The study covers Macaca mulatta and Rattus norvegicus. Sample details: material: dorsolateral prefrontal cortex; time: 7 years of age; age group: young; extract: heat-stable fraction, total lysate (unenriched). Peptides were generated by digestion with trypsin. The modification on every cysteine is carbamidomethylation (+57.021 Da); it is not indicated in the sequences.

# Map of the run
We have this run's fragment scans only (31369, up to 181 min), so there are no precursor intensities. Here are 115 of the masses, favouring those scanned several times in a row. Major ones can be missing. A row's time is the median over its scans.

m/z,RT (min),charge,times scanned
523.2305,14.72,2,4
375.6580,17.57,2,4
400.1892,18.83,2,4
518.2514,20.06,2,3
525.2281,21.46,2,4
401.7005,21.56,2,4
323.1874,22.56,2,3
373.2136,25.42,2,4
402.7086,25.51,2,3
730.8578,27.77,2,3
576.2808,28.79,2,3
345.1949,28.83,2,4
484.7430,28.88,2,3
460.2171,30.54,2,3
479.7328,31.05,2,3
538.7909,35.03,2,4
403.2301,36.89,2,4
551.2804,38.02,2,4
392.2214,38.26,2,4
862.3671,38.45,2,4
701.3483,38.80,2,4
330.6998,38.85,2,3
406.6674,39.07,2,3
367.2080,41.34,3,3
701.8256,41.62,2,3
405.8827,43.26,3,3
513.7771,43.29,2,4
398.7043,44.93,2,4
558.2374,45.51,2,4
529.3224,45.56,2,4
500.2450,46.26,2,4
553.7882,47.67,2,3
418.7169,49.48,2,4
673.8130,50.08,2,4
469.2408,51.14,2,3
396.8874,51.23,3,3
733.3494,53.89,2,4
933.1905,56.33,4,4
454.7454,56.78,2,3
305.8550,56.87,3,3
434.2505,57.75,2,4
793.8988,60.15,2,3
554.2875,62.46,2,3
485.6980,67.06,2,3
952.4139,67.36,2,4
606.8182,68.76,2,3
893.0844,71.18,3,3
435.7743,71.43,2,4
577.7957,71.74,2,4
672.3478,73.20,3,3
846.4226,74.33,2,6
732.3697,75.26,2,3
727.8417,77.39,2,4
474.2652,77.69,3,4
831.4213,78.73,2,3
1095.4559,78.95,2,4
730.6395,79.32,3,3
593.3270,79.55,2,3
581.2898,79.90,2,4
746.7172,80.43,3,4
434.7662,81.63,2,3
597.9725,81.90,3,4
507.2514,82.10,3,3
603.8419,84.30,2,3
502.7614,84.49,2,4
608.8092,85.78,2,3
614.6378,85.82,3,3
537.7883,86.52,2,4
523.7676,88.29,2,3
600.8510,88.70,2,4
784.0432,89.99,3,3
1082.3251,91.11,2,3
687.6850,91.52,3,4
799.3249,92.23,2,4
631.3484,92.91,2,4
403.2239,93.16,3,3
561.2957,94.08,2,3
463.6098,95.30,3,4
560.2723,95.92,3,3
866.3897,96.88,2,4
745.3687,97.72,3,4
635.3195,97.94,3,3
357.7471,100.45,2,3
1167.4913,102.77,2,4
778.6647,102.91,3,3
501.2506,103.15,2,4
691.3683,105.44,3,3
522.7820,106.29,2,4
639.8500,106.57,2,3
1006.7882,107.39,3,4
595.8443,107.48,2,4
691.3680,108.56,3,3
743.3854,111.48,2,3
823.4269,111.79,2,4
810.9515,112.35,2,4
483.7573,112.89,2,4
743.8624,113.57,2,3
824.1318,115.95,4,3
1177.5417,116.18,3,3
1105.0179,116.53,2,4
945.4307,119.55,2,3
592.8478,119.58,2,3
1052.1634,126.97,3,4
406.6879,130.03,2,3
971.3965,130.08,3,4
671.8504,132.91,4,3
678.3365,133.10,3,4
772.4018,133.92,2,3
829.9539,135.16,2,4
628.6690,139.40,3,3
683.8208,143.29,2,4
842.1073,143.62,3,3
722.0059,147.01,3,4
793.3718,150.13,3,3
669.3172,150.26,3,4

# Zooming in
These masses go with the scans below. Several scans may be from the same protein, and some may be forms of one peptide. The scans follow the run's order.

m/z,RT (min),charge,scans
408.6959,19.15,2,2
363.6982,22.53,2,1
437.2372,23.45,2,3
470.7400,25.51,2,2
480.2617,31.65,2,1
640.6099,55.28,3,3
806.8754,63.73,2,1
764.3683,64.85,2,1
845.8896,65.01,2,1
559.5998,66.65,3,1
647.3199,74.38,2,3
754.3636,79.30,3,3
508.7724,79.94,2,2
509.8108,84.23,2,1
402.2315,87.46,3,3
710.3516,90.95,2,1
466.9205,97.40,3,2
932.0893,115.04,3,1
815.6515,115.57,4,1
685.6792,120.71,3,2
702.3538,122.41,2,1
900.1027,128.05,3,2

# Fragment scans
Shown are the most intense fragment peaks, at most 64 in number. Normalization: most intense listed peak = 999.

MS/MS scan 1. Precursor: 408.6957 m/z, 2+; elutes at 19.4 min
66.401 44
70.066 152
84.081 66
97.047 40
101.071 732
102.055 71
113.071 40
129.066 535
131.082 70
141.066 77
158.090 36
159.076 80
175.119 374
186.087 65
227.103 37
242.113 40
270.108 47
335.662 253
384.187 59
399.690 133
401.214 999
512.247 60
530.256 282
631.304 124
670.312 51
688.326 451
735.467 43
Sequence: GAGTEPER [99%]
What each peak is: 401.21: y(3), 101.07: a(2), 129.07: b(2), 688.33: y(6), 175.12: y(1), 530.26: y(4), 335.66: y(6)-H2O^2, 70.07: imm(P), 399.69: prec-H2O^2, 631.30: y(5), 159.08: int GT, 141.07: int GT-H2O, 102.06: imm(E), 131.08: int GT-CO, 186.09: b(3), 512.25: y(4)-H2O, 384.19: y(3)-NH3, 670.31: y(6)-H2O, 227.10: int EP, 158.09: a(3)

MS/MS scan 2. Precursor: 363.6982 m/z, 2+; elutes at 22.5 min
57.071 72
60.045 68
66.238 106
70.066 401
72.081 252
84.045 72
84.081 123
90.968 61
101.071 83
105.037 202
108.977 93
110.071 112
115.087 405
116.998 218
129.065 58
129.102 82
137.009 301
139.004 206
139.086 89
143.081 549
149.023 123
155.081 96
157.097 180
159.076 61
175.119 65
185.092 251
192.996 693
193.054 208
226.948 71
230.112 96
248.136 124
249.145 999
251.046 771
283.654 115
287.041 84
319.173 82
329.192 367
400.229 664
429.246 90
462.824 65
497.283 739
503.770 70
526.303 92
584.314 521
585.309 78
Sequence: AASPAGPR [95%]
What each peak is: 249.15: y(5)^2, 497.28: y(5), 400.23: y(4), 143.08: b(2), 584.31: y(6), 115.09: a(2), 70.07: imm(P), 329.19: y(3), 185.09: int SP, 157.10: int SP-CO, 283.65: y(6)-H2O^2, 230.11: b(3), 155.08: int GP, 101.07: int AG-CO, 319.17: y(7)-H2O^2, 60.05: imm(S), 175.12: y(1), 159.08: int AS, 129.07: int AG

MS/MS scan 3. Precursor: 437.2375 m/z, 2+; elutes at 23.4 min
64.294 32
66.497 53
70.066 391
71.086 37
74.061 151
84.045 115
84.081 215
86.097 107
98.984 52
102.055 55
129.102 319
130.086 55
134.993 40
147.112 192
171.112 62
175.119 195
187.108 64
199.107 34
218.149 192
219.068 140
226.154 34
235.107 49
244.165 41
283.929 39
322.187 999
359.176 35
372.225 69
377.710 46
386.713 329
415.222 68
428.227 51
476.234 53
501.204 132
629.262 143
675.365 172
Sequence: TPAKEEAK [99%]
What each peak is: 70.07: imm(P), 386.71: y(7)^2, 129.10: y(1)-H2O, 84.08: imm(K-NH3), 218.15: y(2), 147.11: y(1), 675.37: y(6), 74.06: a(1), 84.05: imm(E-H2O), 171.11: a(2), 130.09: y(1)-NH3, 102.06: imm(E), 476.23: y(4), 428.23: prec-H2O^2, 377.71: y(7)-H2O^2, 199.11: b(2)

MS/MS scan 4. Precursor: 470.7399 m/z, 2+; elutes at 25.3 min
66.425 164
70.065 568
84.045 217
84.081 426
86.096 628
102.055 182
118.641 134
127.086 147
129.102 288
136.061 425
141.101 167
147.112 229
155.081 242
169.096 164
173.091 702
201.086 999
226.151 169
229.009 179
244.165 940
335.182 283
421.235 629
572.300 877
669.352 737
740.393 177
Sequence: AEAPPAGAEK [90%]
What each peak is: 201.09: b(2), 572.30: y(6), 669.35: y(7), 173.09: a(2), 70.07: imm(P), 84.08: imm(K-NH3), 129.10: y(1)-H2O, 335.18: y(7)^2, 147.11: y(1), 84.05: imm(E-H2O), 102.06: imm(E), 740.39: y(8), 141.10: int AP-CO, 169.10: int AP

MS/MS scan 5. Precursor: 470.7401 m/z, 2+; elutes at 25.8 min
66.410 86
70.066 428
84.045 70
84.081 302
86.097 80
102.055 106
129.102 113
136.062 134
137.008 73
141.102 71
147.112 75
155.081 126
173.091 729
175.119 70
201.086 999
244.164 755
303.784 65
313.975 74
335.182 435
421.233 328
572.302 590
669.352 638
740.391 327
Same precursor as scan 4. The peaks in common include that scan's b(2), y(1), y(6), y(7), y(7)^2 and y(8).
Sequence: AEAPPAGAEK [90%]
What each peak is: 201.09: b(2), 173.09: a(2), 669.35: y(7), 572.30: y(6), 335.18: y(7)^2, 70.07: imm(P), 740.39: y(8), 84.08: imm(K-NH3), 129.10: y(1)-H2O, 102.06: imm(E), 147.11: y(1), 84.05: imm(E-H2O)

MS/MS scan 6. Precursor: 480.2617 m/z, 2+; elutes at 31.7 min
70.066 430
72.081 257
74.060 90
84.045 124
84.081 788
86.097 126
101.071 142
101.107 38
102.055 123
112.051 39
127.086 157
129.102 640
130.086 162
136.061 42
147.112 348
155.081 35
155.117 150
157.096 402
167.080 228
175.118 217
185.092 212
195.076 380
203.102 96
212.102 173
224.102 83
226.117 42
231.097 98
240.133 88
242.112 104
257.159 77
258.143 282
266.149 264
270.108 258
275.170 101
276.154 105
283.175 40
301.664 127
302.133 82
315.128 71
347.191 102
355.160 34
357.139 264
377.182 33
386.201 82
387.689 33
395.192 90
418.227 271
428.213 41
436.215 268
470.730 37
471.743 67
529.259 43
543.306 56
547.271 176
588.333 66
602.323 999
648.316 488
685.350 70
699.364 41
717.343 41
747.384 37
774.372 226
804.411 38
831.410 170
Sequence: KDQALEQK [90%]
What each peak is: 84.08: imm(K-NH3), 129.10: y(1)-H2O, 147.11: y(1), 258.14: y(2)-NH3, 831.41: y(7), 130.09: y(1)-NH3, 101.07: imm(Q), 86.10: imm(L/I), 84.05: imm(E-H2O), 102.06: imm(E), 275.17: y(2), 386.20: y(3)-H2O, 257.16: y(2)-H2O, 685.35: b(6), 471.74: prec-NH3^2, 588.33: y(5), 226.12: b(2)-H2O, 699.36: y(6)-NH3, 101.11: a(1), 355.16: b(3)-NH3
Likely also present: SPGDPSKDR/2 at m/z 479.73, with 175.12: y(1), 185.09: b(2), 242.11: b(3), 357.14: b(4), 602.32: y(5), 774.37: y(7)

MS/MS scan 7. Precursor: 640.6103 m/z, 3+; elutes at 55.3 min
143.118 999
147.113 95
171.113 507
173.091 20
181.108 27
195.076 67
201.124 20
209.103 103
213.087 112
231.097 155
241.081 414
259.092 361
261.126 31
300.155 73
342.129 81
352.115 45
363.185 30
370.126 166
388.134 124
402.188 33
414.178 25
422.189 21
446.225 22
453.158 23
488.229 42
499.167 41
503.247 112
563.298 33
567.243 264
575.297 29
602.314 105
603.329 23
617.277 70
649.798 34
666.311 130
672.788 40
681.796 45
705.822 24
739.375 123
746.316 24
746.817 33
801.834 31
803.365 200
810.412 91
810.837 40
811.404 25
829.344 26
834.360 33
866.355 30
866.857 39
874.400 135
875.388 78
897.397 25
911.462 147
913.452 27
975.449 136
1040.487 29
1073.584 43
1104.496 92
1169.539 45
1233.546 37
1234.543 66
Sequence: AVEEEEEETAHVGM[Oxidation]SEK [99%]
What each peak is: 143.12: a(2), 171.11: b(2), 241.08: int EE-H2O, 259.09: int EE, 567.24: y(5), 803.37: y(7), 370.13: int EEE-H2O, 231.10: int ET, 911.46: y(9)-CH4SO, 975.45: y(9), 874.40: y(8), 666.31: y(6), 388.13: int EEE, 739.38: y(7)-CH4SO, 213.09: int ET-H2O, 503.25: y(5)-CH4SO, 602.31: y(6)-CH4SO, 209.10: int AH, 147.11: y(1), 1104.50: y(10), 810.41: y(8)-CH4SO, 300.16: b(3), 617.28: y(11)^2, 1169.54: y(11)-CH4SO, 681.80: y(12)^2, 488.23: y(9)^2, 672.79: y(12)-H2O^2, 810.84: y(14)^2, 866.86: y(15)-NH3^2, 1233.55: y(11), 649.80: y(12)-CH4SO^2, 746.82: y(13)^2 isotope, 402.19: y(7)^2, 801.83: y(14)-H2O^2, 363.19: y(3), 866.36: y(15)-H2O^2, 181.11: int AH-CO, 746.32: y(13)^2, 446.23: y(4)-CH4SO, 173.09: y(3)-H2O^2

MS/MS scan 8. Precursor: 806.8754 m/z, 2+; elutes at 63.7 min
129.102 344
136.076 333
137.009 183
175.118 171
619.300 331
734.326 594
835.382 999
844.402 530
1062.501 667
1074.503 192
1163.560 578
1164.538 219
Sequence: YSAQTNITDESLDR [90%]
What each peak is: 835.38: y(7), 1062.50: y(9), 734.33: y(6), 1163.56: y(10), 136.08: imm(Y), 619.30: y(5), 175.12: y(1)

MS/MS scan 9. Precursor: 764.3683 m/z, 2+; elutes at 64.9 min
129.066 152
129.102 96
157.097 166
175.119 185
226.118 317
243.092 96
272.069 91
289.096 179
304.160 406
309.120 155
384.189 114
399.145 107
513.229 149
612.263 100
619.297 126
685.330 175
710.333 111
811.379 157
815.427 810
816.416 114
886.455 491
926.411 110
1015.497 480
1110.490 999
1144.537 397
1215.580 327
Sequence: SPQAQ[Deamidated]EAPVSIDER [99%]
What each peak is: 815.43: y(7), 886.46: y(8), 1015.50: y(9), 304.16: y(2), 1144.54: y(10), 1215.58: y(11), 226.12: int PQ, 175.12: y(1), 157.10: a(2), 513.23: b(5), 619.30: y(5), 384.19: b(4)

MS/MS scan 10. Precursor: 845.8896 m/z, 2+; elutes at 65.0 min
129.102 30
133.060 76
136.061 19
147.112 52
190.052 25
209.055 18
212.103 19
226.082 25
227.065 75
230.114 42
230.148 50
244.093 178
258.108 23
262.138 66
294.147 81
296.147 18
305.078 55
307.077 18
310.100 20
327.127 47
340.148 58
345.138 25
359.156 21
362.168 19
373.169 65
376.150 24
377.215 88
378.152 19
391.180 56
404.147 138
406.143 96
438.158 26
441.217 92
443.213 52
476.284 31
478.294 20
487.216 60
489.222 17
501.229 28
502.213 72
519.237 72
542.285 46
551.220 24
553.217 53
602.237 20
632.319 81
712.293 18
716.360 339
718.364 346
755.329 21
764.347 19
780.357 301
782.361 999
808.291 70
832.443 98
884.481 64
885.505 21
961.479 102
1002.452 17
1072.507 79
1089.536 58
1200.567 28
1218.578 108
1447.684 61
Sequence: DQTQEQESLLQEDK [99%]
What each peak is: 244.09: b(2), 1218.58: y(10), 961.48: y(8), 832.44: y(7), 632.32: y(5), 1072.51: y(9)-NH3, 227.07: b(2)-NH3, 502.21: y(4)-NH3, 519.24: y(4), 262.14: y(2), 373.17: y(3)-H2O, 1447.68: y(12), 487.22: int QTQE, 1089.54: y(9), 391.18: y(3), 147.11: y(1), 327.13: b(3)-H2O, 129.10: y(1)-H2O, 1200.57: y(10)-H2O, 501.23: y(4)-H2O, 226.08: b(2)-H2O, 345.14: b(3), 359.16: int TQE, 602.24: b(5)

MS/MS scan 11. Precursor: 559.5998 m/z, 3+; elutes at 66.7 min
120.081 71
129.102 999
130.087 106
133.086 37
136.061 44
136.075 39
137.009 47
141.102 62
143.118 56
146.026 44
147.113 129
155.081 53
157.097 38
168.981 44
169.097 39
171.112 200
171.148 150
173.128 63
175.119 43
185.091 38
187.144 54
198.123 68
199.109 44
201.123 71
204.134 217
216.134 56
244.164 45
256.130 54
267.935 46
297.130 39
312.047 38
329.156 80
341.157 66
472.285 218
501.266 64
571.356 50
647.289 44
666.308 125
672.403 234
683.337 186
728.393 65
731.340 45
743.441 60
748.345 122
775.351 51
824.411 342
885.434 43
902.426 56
Sequence: KSPASSFSHSTPSGN[Deamidated]GK [85%]
What each peak is: 129.10: y(1)-H2O, 204.13: y(2), 147.11: y(1), 748.35: y(8), 130.09: y(1)-NH3, 120.08: imm(F), 198.12: b(2)-H2O, 216.13: b(2), 256.13: int SPA, 647.29: y(13)^2, 199.11: b(2)-NH3, 157.10: b(3)^2

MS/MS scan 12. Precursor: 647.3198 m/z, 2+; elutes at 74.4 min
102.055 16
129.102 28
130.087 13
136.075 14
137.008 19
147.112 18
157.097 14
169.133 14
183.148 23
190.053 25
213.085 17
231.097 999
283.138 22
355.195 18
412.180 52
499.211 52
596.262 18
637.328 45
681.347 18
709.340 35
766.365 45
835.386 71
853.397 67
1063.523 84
Sequence: VPSAPGQESPIPD [90%]
What each peak is: 231.10: y(2), 1063.52: b(11), 835.39: b(9)-H2O, 853.40: b(9), 412.18: int PGQE, 499.21: int PGQES, 766.37: b(8), 637.33: b(7), 283.14: int PGQ, 355.20: b(4), 596.26: int PGQESP, 213.09: y(2)-H2O, 102.06: imm(E), 169.13: a(2)

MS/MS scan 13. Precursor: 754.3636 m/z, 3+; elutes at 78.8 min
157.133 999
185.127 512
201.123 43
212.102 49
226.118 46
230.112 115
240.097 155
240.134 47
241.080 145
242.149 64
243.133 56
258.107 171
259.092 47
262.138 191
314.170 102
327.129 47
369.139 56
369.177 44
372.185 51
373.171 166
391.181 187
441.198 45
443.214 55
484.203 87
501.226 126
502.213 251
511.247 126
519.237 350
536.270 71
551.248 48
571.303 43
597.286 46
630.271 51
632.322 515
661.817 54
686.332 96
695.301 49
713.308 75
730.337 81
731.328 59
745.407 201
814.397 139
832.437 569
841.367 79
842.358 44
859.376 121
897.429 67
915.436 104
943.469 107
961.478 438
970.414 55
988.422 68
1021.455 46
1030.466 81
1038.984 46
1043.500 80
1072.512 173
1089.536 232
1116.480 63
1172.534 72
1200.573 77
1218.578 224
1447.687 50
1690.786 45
Against scan 10, the neutral mass is about 570.30 Da heavier. Recurring here: that scan's y(3), y(4), y(5), y(7), y(8), y(9), y(10) and y(12). Moved by the same mass: that scan's b(2) to 814.40 (b(7) here), b(3) to 915.44 (b(8) here), b(5) to 1172.53 (b(10) here).
Sequence: ALEEKDQTQEQESLLQEDK [99%]
What each peak is: 157.13: a(2), 832.44: y(7), 632.32: y(5), 185.13: b(2), 961.48: y(8), 519.24: y(4), 502.21: y(4)-NH3, 1089.54: y(9), 1218.58: y(10), 745.41: y(6), 262.14: y(2), 391.18: y(3), 1072.51: y(9)-NH3, 258.11: int QE, 373.17: y(3)-H2O, 240.10: int QE-H2O, 241.08: int EE-H2O, 814.40: b(7), 501.23: y(4)-H2O, 230.11: int QT, 943.47: y(8)-H2O, 915.44: b(8), 314.17: b(3), 686.33: b(6), 1030.47: y(17)-NH3^2, 1043.50: b(9), 1200.57: y(10)-H2O, 1172.53: b(10), 536.27: y(9)-H2O^2, 897.43: b(8)-H2O, 242.15: int LQ, 243.13: int LE, 443.21: b(4), 372.19: int KDQ, 1447.69: y(12), 212.10: int QT-H2O, 259.09: int EE, 1038.98: y(17)^2, 571.30: b(5), 201.12: int SL

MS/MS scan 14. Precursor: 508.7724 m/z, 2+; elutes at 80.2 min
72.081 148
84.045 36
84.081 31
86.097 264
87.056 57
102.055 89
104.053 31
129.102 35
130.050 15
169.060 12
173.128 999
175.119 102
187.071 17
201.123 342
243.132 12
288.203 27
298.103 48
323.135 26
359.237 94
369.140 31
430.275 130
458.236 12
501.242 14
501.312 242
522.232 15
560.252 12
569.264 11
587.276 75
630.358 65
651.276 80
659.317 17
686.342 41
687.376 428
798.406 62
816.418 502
Sequence: SLEGEAAALR [99%]
What each peak is: 173.13: a(2), 816.42: y(8), 687.38: y(7), 201.12: b(2), 86.10: imm(L/I), 501.31: y(5), 430.28: y(4), 175.12: y(1), 359.24: y(3), 102.06: imm(E), 630.36: y(6), 798.41: y(8)-H2O, 84.05: imm(E-H2O), 288.20: y(2), 187.07: int EG, 169.06: int EG-H2O, 243.13: int LE

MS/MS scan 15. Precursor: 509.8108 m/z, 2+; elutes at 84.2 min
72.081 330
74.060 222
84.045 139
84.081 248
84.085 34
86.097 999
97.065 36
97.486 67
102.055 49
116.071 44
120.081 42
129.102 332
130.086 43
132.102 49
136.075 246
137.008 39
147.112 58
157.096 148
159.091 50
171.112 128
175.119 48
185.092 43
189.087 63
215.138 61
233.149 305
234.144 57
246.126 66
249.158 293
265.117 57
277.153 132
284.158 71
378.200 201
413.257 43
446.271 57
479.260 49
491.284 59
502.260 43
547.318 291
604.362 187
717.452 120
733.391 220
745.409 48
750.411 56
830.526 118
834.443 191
Sequence: STIIISGISK [95%]
What each peak is: 86.10: imm(L/I), 129.10: y(1)-H2O, 84.08: imm(K-NH3), 74.06: imm(T), 604.36: y(6), 717.45: y(7), 830.53: y(8), 284.16: b(3)-H2O, 189.09: b(2), 491.28: y(5), 147.11: y(1), 234.14: y(2), 130.09: y(1)-NH3

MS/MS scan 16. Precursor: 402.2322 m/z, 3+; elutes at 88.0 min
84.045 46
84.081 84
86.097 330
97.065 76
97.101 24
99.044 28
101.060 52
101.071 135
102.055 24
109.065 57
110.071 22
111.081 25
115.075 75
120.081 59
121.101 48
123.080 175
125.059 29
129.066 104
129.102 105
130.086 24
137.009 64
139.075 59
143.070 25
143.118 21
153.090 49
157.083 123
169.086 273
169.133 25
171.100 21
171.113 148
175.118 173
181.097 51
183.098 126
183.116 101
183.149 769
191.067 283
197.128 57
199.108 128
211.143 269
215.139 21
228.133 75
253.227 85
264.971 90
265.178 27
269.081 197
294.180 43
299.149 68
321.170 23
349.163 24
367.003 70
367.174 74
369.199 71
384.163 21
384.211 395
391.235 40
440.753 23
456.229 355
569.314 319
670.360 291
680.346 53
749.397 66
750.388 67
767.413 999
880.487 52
Sequence: GAVPLPTISGHR [99%]
What each peak is: 767.41: y(7), 183.15: int PL-CO, 384.21: y(7)^2, 456.23: y(4), 86.10: imm(L/I), 569.31: y(5), 670.36: y(6), 211.14: int PL, 175.12: y(1), 171.11: int AV, 101.07: a(2), 199.11: int PT, 129.07: b(2), 228.13: b(3), 369.20: y(3), 750.39: y(7)-NH3, 749.40: y(7)-H2O, 197.13: int VP, 181.10: int PT-H2O, 169.13: int VP-CO, 440.75: y(8)^2, 110.07: imm(H), 143.12: int AV-CO, 215.14: int TI

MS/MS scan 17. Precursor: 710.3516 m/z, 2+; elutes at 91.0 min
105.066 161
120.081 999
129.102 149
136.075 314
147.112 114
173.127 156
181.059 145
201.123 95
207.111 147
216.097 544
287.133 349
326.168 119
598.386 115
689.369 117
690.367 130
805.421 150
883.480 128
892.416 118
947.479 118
Sequence: SQAWSDM[Oxidation]PQIIK [90%]
What each peak is: 216.10: b(2), 287.13: b(3), 129.10: y(1)-H2O, 883.48: y(8)-CH4SO, 947.48: y(8), 598.39: y(5), 147.11: y(1)

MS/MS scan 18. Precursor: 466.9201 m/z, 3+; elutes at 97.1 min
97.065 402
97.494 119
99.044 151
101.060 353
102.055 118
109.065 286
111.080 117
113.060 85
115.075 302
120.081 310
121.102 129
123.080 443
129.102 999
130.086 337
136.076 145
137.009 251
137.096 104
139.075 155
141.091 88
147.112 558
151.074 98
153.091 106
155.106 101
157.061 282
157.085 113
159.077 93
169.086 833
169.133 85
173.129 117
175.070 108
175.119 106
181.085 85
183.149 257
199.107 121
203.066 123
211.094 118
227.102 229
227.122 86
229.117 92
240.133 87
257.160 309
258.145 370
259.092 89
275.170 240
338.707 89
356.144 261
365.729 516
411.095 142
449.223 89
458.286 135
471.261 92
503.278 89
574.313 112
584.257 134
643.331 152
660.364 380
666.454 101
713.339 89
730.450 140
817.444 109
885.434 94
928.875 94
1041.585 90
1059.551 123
Sequence: IPEEIDKALDQK [99%]
What each peak is: 129.10: y(1)-H2O, 147.11: y(1), 258.15: y(2)-NH3, 130.09: y(1)-NH3, 257.16: y(2)-H2O, 183.15: a(2), 275.17: y(2), 643.33: y(11)^2, 1059.55: y(9), 102.06: imm(E), 574.31: y(5), 817.44: y(7), 503.28: y(4)

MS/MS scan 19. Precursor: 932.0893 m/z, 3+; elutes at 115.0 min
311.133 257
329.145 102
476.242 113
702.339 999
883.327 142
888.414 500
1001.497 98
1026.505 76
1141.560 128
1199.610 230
Sequence: EAQSPS[Phospho]PPHPVSM[Oxidation]GPPTLWPETEAR [60%] / EAQS[Phospho]PSPPHPVSM[Oxidation]GPPTLWPETEAR [15%] / EAQSPSPPHPVS[Phospho]M[Oxidation]GPPTLWPETEAR [10%]
What each peak is (first sequence): 702.34: y(6), 888.41: y(7), 311.13: b(3)-H2O, 1199.61: y(10), 476.24: y(4), 329.15: b(3), 1001.50: y(8)

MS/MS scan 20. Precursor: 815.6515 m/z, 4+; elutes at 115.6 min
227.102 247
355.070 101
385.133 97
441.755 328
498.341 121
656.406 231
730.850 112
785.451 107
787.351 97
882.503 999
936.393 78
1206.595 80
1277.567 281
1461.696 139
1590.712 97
Sequence: ASLEEEGAPGDDPSGRPATPELAEPESAPILR picked at isotope +1 [60%]
What each peak is: 882.50: y(8), 441.76: y(8)^2, 227.10: int PE, 656.41: y(6), 498.34: y(4), 785.45: y(7), 787.35: b(8), 385.13: int PGDD

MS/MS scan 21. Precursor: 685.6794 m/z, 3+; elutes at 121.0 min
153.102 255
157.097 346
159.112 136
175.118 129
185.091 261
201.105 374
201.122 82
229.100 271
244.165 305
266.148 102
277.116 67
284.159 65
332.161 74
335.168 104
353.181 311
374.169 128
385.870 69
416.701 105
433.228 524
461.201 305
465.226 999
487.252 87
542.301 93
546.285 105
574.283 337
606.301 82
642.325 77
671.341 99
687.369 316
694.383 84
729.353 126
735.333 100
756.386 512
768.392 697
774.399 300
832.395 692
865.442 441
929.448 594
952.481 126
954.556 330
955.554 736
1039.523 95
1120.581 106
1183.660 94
Sequence: SPFEIISPPASPPEM[Oxidation]VGQR [99%]
What each peak is: 465.23: y(8)^2, 768.39: y(7)-CH4SO, 832.40: y(7), 929.45: y(8), 433.23: y(8)-CH4SO^2, 756.39: b(7)-H2O, 157.10: a(2), 574.28: b(5), 687.37: b(6), 353.18: int SPPA, 461.20: b(4), 774.40: b(7), 185.09: b(2), 175.12: y(1), 374.17: int PFE, 952.48: y(9)-CH4SO, 416.70: y(7)^2, 266.15: int PPA, 671.34: y(6)-CH4SO, 542.30: y(5)-CH4SO, 487.25: int PFEI, 201.12: int IS, 606.30: y(5), 332.16: b(3), 277.12: int FE

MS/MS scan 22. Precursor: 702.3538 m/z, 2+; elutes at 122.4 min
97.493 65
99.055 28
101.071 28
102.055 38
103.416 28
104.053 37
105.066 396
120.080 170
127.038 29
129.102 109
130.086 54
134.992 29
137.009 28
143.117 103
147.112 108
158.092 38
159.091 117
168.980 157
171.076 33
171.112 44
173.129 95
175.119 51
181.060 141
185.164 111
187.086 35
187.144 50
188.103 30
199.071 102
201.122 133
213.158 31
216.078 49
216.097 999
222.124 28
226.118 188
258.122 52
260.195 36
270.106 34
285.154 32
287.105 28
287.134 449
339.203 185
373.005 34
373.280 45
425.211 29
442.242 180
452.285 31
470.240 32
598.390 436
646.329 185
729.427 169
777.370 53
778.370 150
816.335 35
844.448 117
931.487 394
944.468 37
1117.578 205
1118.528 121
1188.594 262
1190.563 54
Against scan 17, this peptide measures about 16.00 Da lighter. Recurring here: scan 17's b(2), b(3), y(1) and y(5). Moved by the same mass: scan 17's y(8) to 931.49.
Sequence: SQAWSDMPQIIK [99%]
What each peak is: 216.10: b(2), 287.13: b(3), 598.39: y(5), 931.49: y(8), 1188.59: y(10), 1117.58: y(9), 226.12: int PQ, 339.20: int PQI, 729.43: y(6), 844.45: y(7), 159.09: imm(W), 129.10: y(1)-H2O, 147.11: y(1), 199.07: b(2)-NH3, 130.09: y(1)-NH3, 258.12: int AW, 373.28: y(3), 104.05: imm(M), 260.20: y(2), 270.11: b(3)-NH3, 470.24: int MPQI, 452.29: int PQII, 188.10: a(2), 101.07: imm(Q)

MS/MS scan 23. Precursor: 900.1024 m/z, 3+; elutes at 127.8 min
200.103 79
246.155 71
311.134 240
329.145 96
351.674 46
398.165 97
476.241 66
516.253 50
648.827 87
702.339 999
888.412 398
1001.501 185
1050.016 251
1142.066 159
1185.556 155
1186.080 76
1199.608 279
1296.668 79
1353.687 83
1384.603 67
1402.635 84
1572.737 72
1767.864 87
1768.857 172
Sequence: EAQSPSPPHPVSMGPPTLWPETEAR [99%]
What each peak is: 702.34: y(6), 888.41: y(7), 1199.61: y(10), 1050.02: y(19)^2, 311.13: b(3)-H2O, 1001.50: y(8), 1768.86: y(16) isotope, 1142.07: y(21)^2, 398.17: b(4)-H2O, 329.15: b(3), 648.83: y(11)^2, 1767.86: y(16), 1402.64: b(14), 1353.69: y(12), 1296.67: y(11), 200.10: int AQ, 246.16: y(2), 476.24: y(4), 516.25: int PSPPH, 351.67: y(6)^2

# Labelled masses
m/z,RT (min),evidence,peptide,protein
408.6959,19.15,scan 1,GAGTEPER,CRACDL
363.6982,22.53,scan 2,AASPAGPR,CRACDL
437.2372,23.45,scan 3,TPAKEEAK,NEFH
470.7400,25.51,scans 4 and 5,AEAPPAGAEK,CRACDL
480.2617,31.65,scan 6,KDQALEQK,Microtubule associated protein 1A (G7MX09)
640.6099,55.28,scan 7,AVEEEEEETAHVGM[Oxidation]SEK,Microtubule associated protein 1A (G7MX09)
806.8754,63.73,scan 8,YSAQTNITDESLDR,Microtubule associated protein 1A (G7MX09)
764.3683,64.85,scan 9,SPQAQ[Deamidated]EAPVSIDER,Microtubule associated protein 1A (G7MX09)
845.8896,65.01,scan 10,DQTQEQESLLQEDK,Microtubule associated protein 1A (G7MX09)
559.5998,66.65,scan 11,KSPASSFSHSTPSGN[Deamidated]GK,Microtubule associated protein 1A (G7MX09)
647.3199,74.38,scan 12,VPSAPGQESPIPD,Microtubule associated protein 1A (G7MX09)
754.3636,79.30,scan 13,ALEEKDQTQEQESLLQEDK,Microtubule associated protein 1A (G7MX09)
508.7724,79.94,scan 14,SLEGEAAALR,NEFH
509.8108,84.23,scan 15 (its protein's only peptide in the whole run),STIIISGISK,C2CD2 (rests on one peptide)
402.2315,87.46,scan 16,GAVPLPTISGHR,Microtubule associated protein 1A (G7MX09)
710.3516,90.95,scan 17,SQAWSDM[Oxidation]PQIIK,CRACDL
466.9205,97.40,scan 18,IPEEIDKALDQK,Microtubule associated protein 1A (G7MX09)
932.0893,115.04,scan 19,EAQSPS[Phospho]PPHPVSM[Oxidation]GPPTLWPETEAR (site uncertain),a variant or close relative of Microtubule associated protein 1A (G7MX09)
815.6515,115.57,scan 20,ASLEEEGAPGDDPSGRPATPELAEPESAPILR picked at isotope +1 (uncertain),"CRACDL, if the peptide is right"
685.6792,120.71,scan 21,SPFEIISPPASPPEM[Oxidation]VGQR,Microtubule associated protein 1A (G7MX09)
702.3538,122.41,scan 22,SQAWSDMPQIIK,CRACDL
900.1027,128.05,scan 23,EAQSPSPPHPVSMGPPTLWPETEAR,a variant or close relative of Microtubule associated protein 1A (G7MX09)

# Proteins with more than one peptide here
- Scans 1, 2, 4, 5, 17 and 22: 4 peptides of CRACD like (CRACDL, A0A1D5Q703). These scans cover residues 507-514, 644-653, 743-750 and 1044-1055 of its 1055 residues. Scan 20 may belong here too.
- Scans 3 and 14: 2 peptides of Neurofilament heavy polypeptide (NEFH, A0A5F7ZGF5). These scans cover residues 124-133 and 765-772 of its 1017 residues.
- Scans 6, 7, 8, 9, 10, 11, 12, 13, 16, 18, 19, 21 and 23: 12 peptides of Microtubule associated protein 1A (EGK_17426, G7MX09) or of its close relatives.